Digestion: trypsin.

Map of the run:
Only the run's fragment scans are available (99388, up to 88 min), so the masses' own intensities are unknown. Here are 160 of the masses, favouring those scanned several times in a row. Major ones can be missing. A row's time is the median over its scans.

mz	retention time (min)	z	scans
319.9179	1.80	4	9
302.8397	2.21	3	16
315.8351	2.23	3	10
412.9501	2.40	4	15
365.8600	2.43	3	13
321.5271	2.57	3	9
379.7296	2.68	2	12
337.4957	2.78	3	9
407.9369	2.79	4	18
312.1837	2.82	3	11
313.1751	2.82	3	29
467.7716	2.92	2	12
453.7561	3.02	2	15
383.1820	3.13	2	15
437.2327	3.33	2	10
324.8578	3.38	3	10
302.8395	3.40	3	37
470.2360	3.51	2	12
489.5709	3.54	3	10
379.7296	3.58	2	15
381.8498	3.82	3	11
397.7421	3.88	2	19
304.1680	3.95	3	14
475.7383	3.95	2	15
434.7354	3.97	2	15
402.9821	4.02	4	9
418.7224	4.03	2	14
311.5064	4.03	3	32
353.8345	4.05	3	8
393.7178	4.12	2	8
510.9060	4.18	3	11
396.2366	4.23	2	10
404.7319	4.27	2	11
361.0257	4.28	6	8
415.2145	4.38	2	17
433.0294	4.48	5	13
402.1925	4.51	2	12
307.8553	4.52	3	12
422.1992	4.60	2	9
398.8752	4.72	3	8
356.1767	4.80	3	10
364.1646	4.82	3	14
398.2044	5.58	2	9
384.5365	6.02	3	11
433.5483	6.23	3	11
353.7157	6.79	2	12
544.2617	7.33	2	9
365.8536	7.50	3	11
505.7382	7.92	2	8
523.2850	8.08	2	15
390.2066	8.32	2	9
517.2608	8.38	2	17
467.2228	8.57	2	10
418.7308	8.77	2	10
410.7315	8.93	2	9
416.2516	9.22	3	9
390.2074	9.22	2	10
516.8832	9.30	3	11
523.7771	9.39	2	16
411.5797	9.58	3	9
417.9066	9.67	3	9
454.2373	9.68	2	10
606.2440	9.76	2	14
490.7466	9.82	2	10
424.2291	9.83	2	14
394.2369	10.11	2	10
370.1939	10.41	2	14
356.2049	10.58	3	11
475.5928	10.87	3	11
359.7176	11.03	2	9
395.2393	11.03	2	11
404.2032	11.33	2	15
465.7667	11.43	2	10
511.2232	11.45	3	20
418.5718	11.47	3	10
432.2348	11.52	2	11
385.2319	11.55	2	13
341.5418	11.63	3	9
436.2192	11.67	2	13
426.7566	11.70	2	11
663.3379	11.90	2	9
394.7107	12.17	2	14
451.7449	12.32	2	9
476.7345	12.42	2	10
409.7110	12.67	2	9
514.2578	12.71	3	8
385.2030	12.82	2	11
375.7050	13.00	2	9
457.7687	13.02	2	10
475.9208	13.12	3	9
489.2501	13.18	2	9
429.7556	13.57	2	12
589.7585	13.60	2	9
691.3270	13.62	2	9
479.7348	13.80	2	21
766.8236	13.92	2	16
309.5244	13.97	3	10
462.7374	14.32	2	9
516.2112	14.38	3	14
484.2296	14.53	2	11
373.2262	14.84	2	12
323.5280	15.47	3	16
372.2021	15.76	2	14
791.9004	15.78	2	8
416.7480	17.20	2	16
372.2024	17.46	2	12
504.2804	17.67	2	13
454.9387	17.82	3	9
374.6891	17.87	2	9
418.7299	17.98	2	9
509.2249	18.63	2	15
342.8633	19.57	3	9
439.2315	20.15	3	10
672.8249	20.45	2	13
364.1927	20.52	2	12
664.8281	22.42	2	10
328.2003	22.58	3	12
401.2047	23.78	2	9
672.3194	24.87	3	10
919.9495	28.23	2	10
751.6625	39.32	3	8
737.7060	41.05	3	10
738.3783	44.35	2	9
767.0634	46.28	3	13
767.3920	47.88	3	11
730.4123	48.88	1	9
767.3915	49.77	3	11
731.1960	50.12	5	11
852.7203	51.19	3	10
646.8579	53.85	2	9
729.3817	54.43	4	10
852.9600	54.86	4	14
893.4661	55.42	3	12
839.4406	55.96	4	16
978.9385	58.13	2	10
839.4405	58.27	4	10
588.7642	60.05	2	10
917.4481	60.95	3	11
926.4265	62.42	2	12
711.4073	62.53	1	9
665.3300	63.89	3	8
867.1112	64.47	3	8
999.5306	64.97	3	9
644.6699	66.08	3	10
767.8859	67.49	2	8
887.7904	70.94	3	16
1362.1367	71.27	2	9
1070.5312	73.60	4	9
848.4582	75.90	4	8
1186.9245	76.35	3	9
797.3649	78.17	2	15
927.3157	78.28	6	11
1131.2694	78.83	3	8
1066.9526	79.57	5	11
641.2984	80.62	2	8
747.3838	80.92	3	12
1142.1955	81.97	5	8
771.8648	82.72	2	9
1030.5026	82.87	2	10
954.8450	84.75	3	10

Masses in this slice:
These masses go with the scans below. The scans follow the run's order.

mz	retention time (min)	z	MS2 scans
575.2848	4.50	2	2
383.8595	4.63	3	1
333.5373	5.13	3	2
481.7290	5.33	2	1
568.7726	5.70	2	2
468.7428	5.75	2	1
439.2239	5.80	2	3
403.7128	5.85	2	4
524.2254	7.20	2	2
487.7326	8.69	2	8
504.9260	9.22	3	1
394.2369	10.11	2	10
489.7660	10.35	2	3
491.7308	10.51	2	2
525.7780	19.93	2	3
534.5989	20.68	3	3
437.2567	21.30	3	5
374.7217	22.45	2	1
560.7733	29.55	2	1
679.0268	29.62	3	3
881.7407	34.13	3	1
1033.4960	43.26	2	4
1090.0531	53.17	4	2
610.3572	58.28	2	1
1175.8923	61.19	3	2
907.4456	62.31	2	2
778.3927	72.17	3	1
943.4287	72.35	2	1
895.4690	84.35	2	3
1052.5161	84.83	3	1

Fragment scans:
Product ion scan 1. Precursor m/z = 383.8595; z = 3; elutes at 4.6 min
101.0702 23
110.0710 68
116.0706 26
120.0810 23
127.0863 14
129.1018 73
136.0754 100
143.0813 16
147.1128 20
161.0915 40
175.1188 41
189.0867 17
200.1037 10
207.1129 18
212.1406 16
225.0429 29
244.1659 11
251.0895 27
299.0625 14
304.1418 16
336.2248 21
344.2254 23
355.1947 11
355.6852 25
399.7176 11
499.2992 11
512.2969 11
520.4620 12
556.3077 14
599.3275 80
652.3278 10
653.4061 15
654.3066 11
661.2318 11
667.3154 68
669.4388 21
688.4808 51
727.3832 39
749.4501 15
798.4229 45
Proposed peptide: TSYAQSSHIR (0.99)
Fragment assignments:
101.07	imm(Q)
110.07	imm(H)
136.08	imm(Y)
161.09	a2
175.12	y1
189.09	b2
200.10	AQ internal
355.19	y6-H2O++
355.69	y6-NH3++
399.72	y7++
512.30	y4
599.33	y5
727.38	y6
798.42	y7

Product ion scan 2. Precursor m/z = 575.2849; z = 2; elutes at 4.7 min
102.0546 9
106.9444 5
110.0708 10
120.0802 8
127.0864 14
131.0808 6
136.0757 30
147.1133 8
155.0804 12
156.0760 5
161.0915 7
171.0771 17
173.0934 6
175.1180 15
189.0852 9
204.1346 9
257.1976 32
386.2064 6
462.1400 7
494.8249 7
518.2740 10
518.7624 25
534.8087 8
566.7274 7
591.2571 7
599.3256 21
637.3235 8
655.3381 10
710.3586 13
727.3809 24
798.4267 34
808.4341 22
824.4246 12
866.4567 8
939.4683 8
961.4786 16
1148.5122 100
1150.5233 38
The same neutral mass as scan 1, in a different charge state and at about the same time. Shared peaks include that scan's b2, y1, y5, y6 and y7.
Proposed peptide: TSYAQSSHIR (0.99)
Fragment assignments:
110.07	imm(H)
136.08	imm(Y)
161.09	a2
171.08	b2-H2O
175.12	y1
189.09	b2
599.33	y5
710.36	y6-NH3
727.38	y6
798.43	y7
961.48	y8

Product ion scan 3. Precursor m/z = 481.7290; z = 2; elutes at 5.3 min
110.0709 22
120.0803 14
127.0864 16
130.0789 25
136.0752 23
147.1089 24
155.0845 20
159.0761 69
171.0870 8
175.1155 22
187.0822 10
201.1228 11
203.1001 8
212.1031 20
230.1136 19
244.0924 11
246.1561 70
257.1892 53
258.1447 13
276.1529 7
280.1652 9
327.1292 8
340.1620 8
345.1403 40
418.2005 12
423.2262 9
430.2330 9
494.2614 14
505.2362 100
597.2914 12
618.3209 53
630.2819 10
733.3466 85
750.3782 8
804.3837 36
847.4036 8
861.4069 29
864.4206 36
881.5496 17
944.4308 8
Proposed peptide: TGADISGDAR (0.99)
Fragment assignments:
159.08	b2
201.12	IS internal
212.10	b3-H2O
230.11	b3
244.09	GAD internal
246.16	y2
258.14	ISG internal
327.13	b4-H2O
345.14	b4
418.20	y4
505.24	y5
618.32	y6
733.35	y7
804.38	y8
861.41	y9

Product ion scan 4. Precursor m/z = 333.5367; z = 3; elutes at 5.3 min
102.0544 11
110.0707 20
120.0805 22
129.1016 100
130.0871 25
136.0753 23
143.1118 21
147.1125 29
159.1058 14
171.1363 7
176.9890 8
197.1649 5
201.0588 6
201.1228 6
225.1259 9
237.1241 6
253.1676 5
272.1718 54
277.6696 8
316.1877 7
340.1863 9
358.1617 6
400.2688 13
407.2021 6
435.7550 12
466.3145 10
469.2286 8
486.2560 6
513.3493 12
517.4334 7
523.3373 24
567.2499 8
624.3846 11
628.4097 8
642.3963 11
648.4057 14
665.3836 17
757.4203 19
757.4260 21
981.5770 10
Proposed peptide: KIDELKPR (0.99)
Fragment assignments:
102.05	imm(E)
272.17	y2
340.19	b3-NH3
358.16	IDE internal
400.27	y3
435.76	y7++
469.23	b4-NH3
486.26	b4
513.35	y4
624.38	y5-H2O
642.40	y5
757.42	y6

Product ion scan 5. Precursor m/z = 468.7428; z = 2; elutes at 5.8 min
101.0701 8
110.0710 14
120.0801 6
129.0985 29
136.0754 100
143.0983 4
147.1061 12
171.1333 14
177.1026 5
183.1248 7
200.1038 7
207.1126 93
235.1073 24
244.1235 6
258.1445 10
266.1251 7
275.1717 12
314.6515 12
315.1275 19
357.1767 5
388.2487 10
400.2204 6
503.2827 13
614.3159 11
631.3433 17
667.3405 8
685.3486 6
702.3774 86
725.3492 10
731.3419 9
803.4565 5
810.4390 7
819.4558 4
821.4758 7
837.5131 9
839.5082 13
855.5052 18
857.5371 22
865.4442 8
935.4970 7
Proposed peptide: AYAQDIQK (0.99)
Fragment assignments:
101.07	imm(Q)
136.08	imm(Y)
200.10	AQ internal
207.11	a2
235.11	b2
258.14	y2-NH3
275.17	y2
315.13	AQD internal
357.18	QDI internal
503.28	y4
614.32	y5-NH3
631.34	y5
685.35	y6-NH3
702.38	y6
865.44	y7

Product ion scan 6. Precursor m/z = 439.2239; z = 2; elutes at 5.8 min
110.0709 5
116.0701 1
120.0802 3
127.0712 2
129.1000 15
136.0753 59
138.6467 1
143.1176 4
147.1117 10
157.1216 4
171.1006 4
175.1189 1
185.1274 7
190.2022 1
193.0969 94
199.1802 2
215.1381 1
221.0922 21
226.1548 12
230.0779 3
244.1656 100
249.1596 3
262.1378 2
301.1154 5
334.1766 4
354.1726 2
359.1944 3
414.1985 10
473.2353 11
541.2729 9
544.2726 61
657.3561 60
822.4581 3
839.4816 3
Proposed peptide: YGIDANPK (0.50)
Fragment assignments:
136.08	imm(Y)
147.11	y1
193.10	a2
221.09	b2
226.15	y2-H2O
244.17	y2
301.12	DAN internal
334.18	b3
414.20	IDAN internal
544.27	y5
657.36	y6

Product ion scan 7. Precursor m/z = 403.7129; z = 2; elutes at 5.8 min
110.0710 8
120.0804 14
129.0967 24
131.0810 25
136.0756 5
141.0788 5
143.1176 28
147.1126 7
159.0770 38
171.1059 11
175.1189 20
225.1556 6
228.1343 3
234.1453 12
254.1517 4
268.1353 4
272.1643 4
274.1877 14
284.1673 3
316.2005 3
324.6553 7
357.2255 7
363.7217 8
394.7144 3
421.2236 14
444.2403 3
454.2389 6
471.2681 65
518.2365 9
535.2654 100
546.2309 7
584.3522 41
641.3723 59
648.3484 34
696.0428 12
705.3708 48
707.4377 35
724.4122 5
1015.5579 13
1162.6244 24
Proposed peptide: TGLNM[+15.9949]VR (0.99)
Fragment assignments:
131.08	a2
159.08	b2
175.12	y1
228.13	LN internal
254.15	b3-H2O
268.14	y4++
272.16	b3
274.19	y2
357.23	y3-CH4SO
421.22	y3
471.27	y4-CH4SO
518.24	y4-NH3
535.27	y4
584.35	y5-CH4SO
641.37	y6-CH4SO
648.35	y5
705.37	y6

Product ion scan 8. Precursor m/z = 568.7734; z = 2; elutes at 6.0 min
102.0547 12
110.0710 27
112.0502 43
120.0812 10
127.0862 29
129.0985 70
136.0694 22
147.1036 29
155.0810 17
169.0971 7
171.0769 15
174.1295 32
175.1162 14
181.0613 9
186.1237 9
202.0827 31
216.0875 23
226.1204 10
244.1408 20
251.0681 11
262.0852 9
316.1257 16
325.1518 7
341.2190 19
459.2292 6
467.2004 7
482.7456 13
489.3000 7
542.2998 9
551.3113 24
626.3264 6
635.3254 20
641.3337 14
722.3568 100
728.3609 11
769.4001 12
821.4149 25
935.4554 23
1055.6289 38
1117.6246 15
Proposed peptide: NSNVSGGQAFR (0.99)
Fragment assignments:
120.08	imm(F)
175.12	y1
202.08	b2
316.13	b3
459.23	y9-H2O++
635.33	y6
722.36	y7
821.41	y8
935.46	y9

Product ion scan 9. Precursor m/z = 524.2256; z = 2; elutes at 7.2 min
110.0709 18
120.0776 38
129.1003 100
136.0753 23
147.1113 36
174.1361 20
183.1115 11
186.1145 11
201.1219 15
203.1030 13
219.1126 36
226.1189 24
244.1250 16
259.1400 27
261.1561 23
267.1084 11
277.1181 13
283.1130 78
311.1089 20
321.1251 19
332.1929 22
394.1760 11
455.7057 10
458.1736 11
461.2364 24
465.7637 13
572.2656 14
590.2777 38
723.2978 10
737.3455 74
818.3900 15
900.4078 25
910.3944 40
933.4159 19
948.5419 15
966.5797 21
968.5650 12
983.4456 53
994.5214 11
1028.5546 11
Proposed peptide: M[+15.9949]YFEEANK (0.99)
Fragment assignments:
136.08	imm(Y)
147.11	y1
261.16	y2
277.12	FE internal
283.11	a2
311.11	b2
332.19	y3
394.18	b3-CH4SO
458.17	b3
461.24	y4
572.27	y5-H2O
590.28	y5
723.30	b6-CH4SO
737.35	y6
900.41	y7

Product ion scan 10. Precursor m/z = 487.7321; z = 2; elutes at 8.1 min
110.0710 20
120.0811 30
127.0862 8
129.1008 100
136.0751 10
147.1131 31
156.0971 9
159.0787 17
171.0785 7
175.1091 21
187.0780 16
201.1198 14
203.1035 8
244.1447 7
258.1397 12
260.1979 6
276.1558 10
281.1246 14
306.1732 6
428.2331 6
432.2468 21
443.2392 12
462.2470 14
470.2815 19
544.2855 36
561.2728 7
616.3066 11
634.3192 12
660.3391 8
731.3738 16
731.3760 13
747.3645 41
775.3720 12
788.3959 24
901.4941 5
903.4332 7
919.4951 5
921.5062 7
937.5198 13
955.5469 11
Proposed peptide: ADGPW[+15.9949]GVEK (0.65); or ADGP[+15.9949]WGVEK (0.05)
The fragments leave the site open.
Fragment assignments (top candidate):
129.10	y1-H2O
147.11	y1
159.08	a2
276.16	y2
432.25	y4
616.31	y5-H2O
634.32	y5
731.37	y6
788.40	y7

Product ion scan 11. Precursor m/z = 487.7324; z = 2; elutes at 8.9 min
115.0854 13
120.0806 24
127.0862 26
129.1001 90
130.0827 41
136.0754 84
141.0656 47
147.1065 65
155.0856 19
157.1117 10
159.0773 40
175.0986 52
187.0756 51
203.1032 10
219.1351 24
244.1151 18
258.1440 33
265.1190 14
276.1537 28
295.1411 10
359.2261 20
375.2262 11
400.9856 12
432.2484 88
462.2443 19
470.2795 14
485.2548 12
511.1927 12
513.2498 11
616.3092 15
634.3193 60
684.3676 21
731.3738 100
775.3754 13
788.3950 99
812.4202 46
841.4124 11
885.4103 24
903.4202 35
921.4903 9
Proposed peptide: ADGPW[+15.9949]GVEK (0.70)
Fragment assignments:
159.08	a2
258.14	y2-H2O
276.15	y2
375.23	y3
432.25	y4
616.31	y5-H2O
634.32	y5
731.37	y6
788.40	y7
885.41	y8-H2O
903.42	y8

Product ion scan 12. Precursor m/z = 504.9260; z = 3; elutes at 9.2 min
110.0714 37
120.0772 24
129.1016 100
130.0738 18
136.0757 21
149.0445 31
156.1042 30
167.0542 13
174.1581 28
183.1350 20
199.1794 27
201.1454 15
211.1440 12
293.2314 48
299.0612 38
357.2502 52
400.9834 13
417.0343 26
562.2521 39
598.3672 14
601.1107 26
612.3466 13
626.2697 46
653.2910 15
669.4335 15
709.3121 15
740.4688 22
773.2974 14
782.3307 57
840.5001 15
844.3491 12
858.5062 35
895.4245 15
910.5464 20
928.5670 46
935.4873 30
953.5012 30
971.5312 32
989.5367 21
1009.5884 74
Proposed peptide: GVHAM[+15.9949]GGM[+15.9949]AAQIPIK (0.90)
Fragment assignments:
110.07	imm(H)
129.10	a2
357.25	y3
626.27	b7
669.43	y6
709.31	b8-CH4SO
740.47	y7
773.30	b8
844.35	b9

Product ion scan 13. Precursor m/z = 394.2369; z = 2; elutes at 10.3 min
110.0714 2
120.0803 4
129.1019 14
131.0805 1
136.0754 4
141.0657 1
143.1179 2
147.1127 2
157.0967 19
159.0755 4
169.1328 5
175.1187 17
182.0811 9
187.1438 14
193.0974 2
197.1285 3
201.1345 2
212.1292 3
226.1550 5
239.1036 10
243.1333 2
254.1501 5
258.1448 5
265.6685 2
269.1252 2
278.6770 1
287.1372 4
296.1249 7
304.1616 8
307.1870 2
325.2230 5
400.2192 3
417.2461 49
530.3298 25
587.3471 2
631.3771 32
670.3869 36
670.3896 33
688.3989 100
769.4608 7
Proposed peptide: GVTLIER (0.95); or VGTLIER (0.05)
These differ by one swap of neighbours.
Fragment assignments (top candidate):
129.10	a2
157.10	b2
175.12	y1
258.14	b3
265.67	y4++
287.14	y2-NH3
304.16	y2
307.19	y5-H2O++
400.22	y3-NH3
417.25	y3
530.33	y4
631.38	y5

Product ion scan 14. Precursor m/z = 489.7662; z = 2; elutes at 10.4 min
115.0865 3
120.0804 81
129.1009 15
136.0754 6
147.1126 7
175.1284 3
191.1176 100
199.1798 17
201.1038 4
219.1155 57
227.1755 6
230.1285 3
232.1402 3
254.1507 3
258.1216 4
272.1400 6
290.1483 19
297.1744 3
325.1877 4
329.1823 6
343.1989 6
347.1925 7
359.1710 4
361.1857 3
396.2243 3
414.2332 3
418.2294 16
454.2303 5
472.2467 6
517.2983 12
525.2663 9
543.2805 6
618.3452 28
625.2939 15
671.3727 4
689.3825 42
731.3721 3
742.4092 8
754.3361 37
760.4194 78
Proposed peptide: AFAATVAEAK (0.99)
Fragment assignments:
120.08	imm(F)
129.10	y1-H2O
147.11	y1
191.12	a2
201.10	b2-H2O
219.12	b2
272.14	b3-H2O
290.15	b3
329.18	y3-H2O
343.20	AATV internal
347.19	y3
361.19	b4
418.23	y4
517.30	y5
618.35	y6
671.37	y7-H2O
689.38	y7
742.41	y8-H2O
760.42	y8

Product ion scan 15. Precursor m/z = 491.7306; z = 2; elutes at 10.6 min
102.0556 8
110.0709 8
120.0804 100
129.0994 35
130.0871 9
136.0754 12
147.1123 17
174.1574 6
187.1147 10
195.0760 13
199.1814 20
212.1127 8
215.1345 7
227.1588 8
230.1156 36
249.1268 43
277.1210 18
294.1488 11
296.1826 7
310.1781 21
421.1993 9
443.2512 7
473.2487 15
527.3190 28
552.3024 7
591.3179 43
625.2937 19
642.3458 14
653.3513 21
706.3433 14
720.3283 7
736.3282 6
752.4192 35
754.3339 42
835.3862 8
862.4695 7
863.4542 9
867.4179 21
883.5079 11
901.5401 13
Proposed peptide: FEDPSLM[+15.9949]K (0.99)
Fragment assignments:
102.06	imm(E)
120.08	imm(F)
130.09	y1-NH3
147.11	y1
249.13	a2
277.12	b2
294.15	y2
527.32	y5-CH4SO
591.32	y5
642.35	y6-CH4SO
706.34	y6
835.39	y7

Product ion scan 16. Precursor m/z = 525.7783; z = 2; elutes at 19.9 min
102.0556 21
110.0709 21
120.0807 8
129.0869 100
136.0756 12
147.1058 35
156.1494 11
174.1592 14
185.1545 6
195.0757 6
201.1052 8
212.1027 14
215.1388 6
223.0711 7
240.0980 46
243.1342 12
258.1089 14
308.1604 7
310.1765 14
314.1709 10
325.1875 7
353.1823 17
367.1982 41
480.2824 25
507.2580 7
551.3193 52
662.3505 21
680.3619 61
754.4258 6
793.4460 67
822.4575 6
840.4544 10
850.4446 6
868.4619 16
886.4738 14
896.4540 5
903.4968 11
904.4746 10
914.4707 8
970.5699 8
Proposed peptide: EQLEALGYK (0.99)
Fragment assignments:
102.06	a1
136.08	imm(Y)
215.14	LE-CO internal
240.10	b2-H2O
243.13	LE internal
258.11	b2
310.18	y2
314.17	LEA internal
353.18	b3-H2O
367.20	y3
480.28	y4
551.32	y5
662.35	y6-H2O
680.36	y6
793.45	y7
903.50	y8-H2O
904.47	y8-NH3

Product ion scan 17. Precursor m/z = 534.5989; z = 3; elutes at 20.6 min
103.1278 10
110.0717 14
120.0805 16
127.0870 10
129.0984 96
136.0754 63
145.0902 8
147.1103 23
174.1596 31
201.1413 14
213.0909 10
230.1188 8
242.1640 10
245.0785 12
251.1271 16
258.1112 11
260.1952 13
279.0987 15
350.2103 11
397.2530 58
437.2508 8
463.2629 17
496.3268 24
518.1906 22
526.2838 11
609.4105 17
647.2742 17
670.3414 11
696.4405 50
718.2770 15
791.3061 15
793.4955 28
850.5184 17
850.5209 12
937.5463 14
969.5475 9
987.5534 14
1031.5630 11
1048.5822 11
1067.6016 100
Proposed peptide: QEYDESGPSIVHLK (0.99)
Fragment assignments:
110.07	imm(H)
136.08	imm(Y)
147.11	y1
245.08	DE internal
258.11	b2
260.20	y2
279.10	YD internal
397.25	y3
437.25	SIVH internal
496.33	y4
518.19	b4-H2O
609.41	y5
696.44	y6
793.50	y7
850.52	y8
937.55	y9
1048.58	y10-H2O

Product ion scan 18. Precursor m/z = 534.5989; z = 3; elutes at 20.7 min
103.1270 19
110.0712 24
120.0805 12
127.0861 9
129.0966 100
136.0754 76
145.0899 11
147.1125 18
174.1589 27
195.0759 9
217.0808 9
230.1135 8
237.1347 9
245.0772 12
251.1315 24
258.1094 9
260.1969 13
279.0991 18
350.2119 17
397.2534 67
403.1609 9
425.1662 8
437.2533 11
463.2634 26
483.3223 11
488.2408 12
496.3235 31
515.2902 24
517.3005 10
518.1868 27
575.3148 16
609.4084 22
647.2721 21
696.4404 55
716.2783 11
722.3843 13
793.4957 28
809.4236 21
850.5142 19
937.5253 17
The same precursor as scan 17 and at about the same time. Shared peaks include scan 17's y1, y2, y3, y4, y5, y6, y7 and y8.
Proposed peptide: QEYDESGPSIVHLK (0.99)
Fragment assignments:
110.07	imm(H)
136.08	imm(Y)
147.11	y1
217.08	ES internal
230.11	a2
237.13	VH internal
245.08	DE internal
258.11	b2
260.20	y2
279.10	YD internal
397.25	y3
403.16	b3-H2O
437.25	SIVH internal
496.32	y4
518.19	b4-H2O
609.41	y5
696.44	y6
793.50	y7
850.51	y8

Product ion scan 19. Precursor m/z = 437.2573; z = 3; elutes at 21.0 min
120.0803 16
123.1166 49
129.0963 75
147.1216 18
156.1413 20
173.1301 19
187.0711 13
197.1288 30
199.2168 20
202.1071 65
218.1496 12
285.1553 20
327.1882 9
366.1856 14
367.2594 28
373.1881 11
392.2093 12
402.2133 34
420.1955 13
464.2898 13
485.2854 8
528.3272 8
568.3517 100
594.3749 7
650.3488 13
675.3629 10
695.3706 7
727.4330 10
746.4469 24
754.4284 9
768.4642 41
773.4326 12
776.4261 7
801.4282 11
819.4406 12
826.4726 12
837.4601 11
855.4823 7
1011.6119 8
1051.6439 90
Proposed peptide: not identified

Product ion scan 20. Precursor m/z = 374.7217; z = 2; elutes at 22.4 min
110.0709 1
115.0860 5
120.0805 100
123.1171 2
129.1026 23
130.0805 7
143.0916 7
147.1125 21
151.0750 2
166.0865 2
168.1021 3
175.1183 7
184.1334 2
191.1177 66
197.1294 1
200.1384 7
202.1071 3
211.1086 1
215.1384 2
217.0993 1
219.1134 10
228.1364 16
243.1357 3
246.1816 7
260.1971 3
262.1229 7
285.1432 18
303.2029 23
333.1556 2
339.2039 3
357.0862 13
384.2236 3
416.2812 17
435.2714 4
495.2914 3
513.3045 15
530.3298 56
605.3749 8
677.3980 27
Proposed peptide: AFGGGVLK (0.98)
Fragment assignments:
120.08	imm(F)
129.10	y1-H2O
147.11	y1
191.12	a2
219.11	b2
260.20	y2
333.16	b4
339.20	y7++
513.30	y6-NH3
530.33	y6
677.40	y7

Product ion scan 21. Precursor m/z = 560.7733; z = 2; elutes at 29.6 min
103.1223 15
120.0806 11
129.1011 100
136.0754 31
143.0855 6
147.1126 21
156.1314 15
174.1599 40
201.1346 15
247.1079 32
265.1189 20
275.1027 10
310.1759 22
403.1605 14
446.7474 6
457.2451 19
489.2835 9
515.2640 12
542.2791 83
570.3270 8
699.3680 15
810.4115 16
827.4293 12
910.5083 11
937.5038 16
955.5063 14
Proposed peptide: EYQELFYK at M+1 (0.99)
Fragment assignments:
120.08	imm(F)
129.10	y1-H2O
136.08	imm(Y)
147.11	y1
265.12	a2
275.10	b2-H2O
310.18	y2
403.16	b3-H2O
457.25	y3
570.33	y4
699.37	y5
827.43	y6

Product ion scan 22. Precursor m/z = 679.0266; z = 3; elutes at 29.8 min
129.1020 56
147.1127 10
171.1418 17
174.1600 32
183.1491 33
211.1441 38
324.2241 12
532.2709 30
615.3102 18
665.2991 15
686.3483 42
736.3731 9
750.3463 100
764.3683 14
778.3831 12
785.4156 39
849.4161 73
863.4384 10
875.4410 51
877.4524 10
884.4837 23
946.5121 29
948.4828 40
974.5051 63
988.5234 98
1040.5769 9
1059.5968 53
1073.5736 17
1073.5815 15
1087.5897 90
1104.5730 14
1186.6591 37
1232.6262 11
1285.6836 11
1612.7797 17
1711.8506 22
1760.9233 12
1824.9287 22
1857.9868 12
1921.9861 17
Proposed peptide: LPLVGGHEGAGVVVAM[+15.9949]GDNVK (0.98)
Fragment assignments:
129.10	y1-H2O
147.11	y1
183.15	a2
211.14	b2
324.22	b3
532.27	y5
615.31	y6-CH4SO
686.35	y7-CH4SO
750.35	y7
778.38	y16++
785.42	y8-CH4SO
849.42	y8
884.48	y9-CH4SO
948.48	y9
988.52	b11
1040.58	y11-CH4SO
1059.60	a12
1087.59	b12
1104.57	y11
1186.66	b13
1232.63	y13
1612.78	y17
1711.85	y18
1760.92	y19-CH4SO
1824.93	y19
1857.99	y20-CH4SO
1921.99	y20

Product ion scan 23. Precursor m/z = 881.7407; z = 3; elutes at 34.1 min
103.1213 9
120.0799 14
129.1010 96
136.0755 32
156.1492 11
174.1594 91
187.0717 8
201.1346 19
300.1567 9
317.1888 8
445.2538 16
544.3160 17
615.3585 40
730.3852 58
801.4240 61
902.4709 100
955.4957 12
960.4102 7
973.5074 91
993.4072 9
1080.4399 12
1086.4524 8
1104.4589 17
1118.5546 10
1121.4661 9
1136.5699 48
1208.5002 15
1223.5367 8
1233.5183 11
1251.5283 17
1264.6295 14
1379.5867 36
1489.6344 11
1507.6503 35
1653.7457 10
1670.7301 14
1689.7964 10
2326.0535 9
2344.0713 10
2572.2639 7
Proposed peptide: ADLSGYTHDGSFQQYATADAVQAAR (0.99)
Fragment assignments:
120.08	imm(F)
136.08	imm(Y)
187.07	b2
300.16	b3
445.25	y4
544.32	y5
615.36	y6
730.39	y7
801.42	y8
902.47	y9
955.50	y10-H2O
960.41	b9
973.51	y10
1086.45	b11-H2O
1104.46	b11
1118.55	y11-H2O
1136.57	y11
1223.54	a12
1233.52	b12-H2O
1251.53	b12
1264.63	y12
1379.59	b13
1489.63	b14-H2O
1507.65	b14
2326.05	y22-H2O
2344.07	y22

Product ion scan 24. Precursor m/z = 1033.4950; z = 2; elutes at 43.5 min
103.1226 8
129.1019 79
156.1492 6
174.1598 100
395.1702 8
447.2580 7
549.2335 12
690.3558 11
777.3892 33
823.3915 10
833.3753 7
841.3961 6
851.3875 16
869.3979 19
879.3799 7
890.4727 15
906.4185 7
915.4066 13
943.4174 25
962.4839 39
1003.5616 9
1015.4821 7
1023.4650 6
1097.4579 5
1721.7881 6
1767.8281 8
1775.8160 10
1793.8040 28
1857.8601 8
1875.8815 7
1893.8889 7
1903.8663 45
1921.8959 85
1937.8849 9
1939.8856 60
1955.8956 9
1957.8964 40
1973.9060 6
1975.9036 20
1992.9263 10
Proposed peptide: not identified

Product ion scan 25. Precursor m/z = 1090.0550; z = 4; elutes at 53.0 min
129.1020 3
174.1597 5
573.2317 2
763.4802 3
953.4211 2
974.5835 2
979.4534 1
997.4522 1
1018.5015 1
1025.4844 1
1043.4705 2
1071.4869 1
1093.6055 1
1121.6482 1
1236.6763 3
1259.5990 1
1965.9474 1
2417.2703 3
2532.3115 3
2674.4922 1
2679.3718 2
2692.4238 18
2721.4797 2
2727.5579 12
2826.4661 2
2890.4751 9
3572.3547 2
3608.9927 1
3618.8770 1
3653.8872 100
Proposed peptide: KATVAFFPHGLGHLLGMDTHDVGGRPNYEDANPYLKFLR at M+3 (0.45); or KATVAFFPHGLGHLLGMDTHDVGGRPN[+0.9840]YEDANPYLKFLR at M+2 (0.15)
A deamidated peptide is hard to tell from a heavier isotope of the unmodified one.
Fragment assignments (top candidate):
1121.65	y9
1236.68	y10
2826.47	b27

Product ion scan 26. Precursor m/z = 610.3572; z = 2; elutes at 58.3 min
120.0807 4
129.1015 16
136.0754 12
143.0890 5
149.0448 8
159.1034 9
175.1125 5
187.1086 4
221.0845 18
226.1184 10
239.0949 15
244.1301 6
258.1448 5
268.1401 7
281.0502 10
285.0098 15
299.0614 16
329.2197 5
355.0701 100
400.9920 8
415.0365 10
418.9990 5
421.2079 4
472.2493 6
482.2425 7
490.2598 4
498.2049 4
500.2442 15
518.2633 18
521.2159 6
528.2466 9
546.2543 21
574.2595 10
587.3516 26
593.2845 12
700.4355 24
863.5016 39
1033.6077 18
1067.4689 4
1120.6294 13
Proposed peptide: VSGLYLGELLR (0.99)
Fragment assignments:
136.08	imm(Y)
187.11	b2
226.12	b3-H2O
244.13	b3
258.14	SGL internal
421.21	SGLY internal
587.35	y5
700.44	y6
863.50	y7
1033.61	y9
1120.63	y10

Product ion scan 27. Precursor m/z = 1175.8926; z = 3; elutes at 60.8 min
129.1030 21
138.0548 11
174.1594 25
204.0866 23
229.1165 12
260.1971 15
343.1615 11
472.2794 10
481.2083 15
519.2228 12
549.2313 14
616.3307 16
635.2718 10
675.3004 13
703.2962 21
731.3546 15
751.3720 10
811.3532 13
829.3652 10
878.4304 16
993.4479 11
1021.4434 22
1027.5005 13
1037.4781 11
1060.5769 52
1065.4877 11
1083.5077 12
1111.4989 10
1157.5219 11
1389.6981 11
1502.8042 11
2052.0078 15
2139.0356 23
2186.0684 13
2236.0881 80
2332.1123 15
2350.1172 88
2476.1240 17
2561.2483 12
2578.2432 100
Proposed peptide: unassigned

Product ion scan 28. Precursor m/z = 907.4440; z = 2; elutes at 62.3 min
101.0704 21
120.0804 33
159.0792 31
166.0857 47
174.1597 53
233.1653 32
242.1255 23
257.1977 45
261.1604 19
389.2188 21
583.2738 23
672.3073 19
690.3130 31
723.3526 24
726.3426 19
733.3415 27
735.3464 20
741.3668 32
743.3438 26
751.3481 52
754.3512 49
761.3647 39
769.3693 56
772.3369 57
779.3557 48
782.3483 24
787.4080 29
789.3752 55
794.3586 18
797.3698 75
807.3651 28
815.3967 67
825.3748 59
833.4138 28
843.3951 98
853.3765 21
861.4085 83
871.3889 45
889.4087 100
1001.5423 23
Proposed peptide: FLQEGDVIISETGTSAF (0.90)
Fragment assignments:
101.07	imm(Q)
120.08	imm(F)
166.09	y1
233.17	a2
261.16	b2
389.22	b3
583.27	y6
672.31	b6-H2O
690.31	b6
789.38	b7

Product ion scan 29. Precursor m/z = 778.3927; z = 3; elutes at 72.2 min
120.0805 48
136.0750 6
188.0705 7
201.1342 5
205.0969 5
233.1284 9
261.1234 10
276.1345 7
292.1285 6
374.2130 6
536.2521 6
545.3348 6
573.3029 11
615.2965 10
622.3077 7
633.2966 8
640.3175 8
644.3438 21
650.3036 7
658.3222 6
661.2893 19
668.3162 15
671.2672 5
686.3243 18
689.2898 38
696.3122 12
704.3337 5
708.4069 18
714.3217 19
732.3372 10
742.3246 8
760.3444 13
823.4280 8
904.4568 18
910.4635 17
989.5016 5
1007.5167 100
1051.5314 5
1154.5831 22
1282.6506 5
Proposed peptide: PYLAGAAPYFQFPSDYGISLR (0.99)
Fragment assignments:
120.08	imm(F)
136.08	imm(Y)
233.13	a2
261.12	b2
276.13	FQ internal
374.21	b3
536.25	PYFQ internal
545.33	y5
573.30	b6
644.34	b7
708.41	y6
823.43	y7
904.46	b9
910.46	y8
989.50	y9-H2O
1007.52	y9
1051.53	b10
1154.58	y10
1282.65	y11

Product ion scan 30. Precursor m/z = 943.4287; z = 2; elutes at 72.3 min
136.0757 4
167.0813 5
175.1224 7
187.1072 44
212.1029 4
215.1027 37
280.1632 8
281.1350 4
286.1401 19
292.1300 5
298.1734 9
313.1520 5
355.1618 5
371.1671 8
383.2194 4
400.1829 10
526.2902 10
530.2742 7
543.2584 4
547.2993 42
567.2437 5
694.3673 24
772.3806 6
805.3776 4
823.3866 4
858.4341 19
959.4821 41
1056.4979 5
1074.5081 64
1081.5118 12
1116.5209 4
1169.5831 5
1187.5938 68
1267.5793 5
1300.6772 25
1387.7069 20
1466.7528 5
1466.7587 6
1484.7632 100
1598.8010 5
Proposed peptide: GFEDAVADPAFWEEFR (0.35)
Fragment assignments:
175.12	y1
1081.51	y8
1267.58	y10

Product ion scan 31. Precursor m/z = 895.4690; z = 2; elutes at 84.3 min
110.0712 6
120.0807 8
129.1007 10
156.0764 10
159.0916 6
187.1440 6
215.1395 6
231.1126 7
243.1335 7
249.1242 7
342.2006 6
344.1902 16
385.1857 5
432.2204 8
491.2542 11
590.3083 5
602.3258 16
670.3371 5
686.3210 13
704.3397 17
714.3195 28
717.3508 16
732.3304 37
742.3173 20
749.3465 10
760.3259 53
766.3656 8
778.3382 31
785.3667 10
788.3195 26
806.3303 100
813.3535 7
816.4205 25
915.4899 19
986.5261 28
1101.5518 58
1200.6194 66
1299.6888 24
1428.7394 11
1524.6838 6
Proposed peptide: FTLEVVDAVVDAVGAER (0.99)
Fragment assignments:
120.08	imm(F)
187.14	TL-CO internal
215.14	TL internal
231.11	b2-H2O
243.13	LE internal
249.12	b2
342.20	LEV internal
432.22	y4
491.25	b4
602.33	y6
717.35	y7
816.42	y8
915.49	y9
986.53	y10
1101.55	y11
1200.62	y12
1299.69	y13
1428.74	y14

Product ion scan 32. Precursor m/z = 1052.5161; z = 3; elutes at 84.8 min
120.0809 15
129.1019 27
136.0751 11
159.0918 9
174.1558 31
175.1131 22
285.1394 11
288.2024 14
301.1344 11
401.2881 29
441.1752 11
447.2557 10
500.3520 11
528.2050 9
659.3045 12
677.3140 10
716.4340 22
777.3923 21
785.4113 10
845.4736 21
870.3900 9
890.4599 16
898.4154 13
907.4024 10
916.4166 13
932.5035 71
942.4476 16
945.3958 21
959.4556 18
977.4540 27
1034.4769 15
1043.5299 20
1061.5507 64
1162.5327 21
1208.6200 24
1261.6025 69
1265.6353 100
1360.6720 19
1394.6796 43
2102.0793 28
Proposed peptide: SGSSSASLSNVANVVVNSTEGFESESEVLLR (0.99)
Fragment assignments:
120.08	imm(F)
288.20	y2
401.29	y3
500.35	y4
659.30	b8-H2O
677.31	b8
716.43	y6
845.47	y7
932.50	y8
959.46	b11-H2O
977.45	b11
1043.53	y9-H2O
1061.55	y9
1162.53	b13
1208.62	y10
1261.60	b14
1265.64	y11
1360.67	b15
1394.68	y12

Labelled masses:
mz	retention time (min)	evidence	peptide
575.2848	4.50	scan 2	TSYAQSSHIR
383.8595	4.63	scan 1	TSYAQSSHIR
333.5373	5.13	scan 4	KIDELKPR
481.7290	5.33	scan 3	TGADISGDAR
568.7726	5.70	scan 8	NSNVSGGQAFR
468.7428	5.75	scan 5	AYAQDIQK
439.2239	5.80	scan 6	YGIDANPK (uncertain)
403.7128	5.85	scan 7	TGLNM[+15.9949]VR
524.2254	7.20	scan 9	M[+15.9949]YFEEANK
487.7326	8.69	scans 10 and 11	ADGPW[+15.9949]GVEK (uncertain)
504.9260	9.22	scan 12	GVHAM[+15.9949]GGM[+15.9949]AAQIPIK
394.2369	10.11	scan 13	GVTLIER
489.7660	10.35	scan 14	AFAATVAEAK
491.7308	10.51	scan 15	FEDPSLM[+15.9949]K
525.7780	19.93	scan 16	EQLEALGYK
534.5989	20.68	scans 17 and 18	QEYDESGPSIVHLK
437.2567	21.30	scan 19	no label
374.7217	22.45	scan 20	AFGGGVLK
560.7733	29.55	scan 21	EYQELFYK at M+1
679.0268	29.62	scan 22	LPLVGGHEGAGVVVAM[+15.9949]GDNVK
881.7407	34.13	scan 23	ADLSGYTHDGSFQQYATADAVQAAR
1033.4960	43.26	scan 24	no label
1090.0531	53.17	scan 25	KATVAFFPHGLGHLLGMDTHDVGGRPNYEDANPYLKFLR at M+3 (only a guess)
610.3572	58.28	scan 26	VSGLYLGELLR
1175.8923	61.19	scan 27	no label
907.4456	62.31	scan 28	FLQEGDVIISETGTSAF
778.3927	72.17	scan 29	PYLAGAAPYFQFPSDYGISLR
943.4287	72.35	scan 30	GFEDAVADPAFWEEFR (only a guess)
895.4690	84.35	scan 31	FTLEVVDAVVDAVGAER
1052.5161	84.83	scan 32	SGSSSASLSNVANVVVNSTEGFESESEVLLR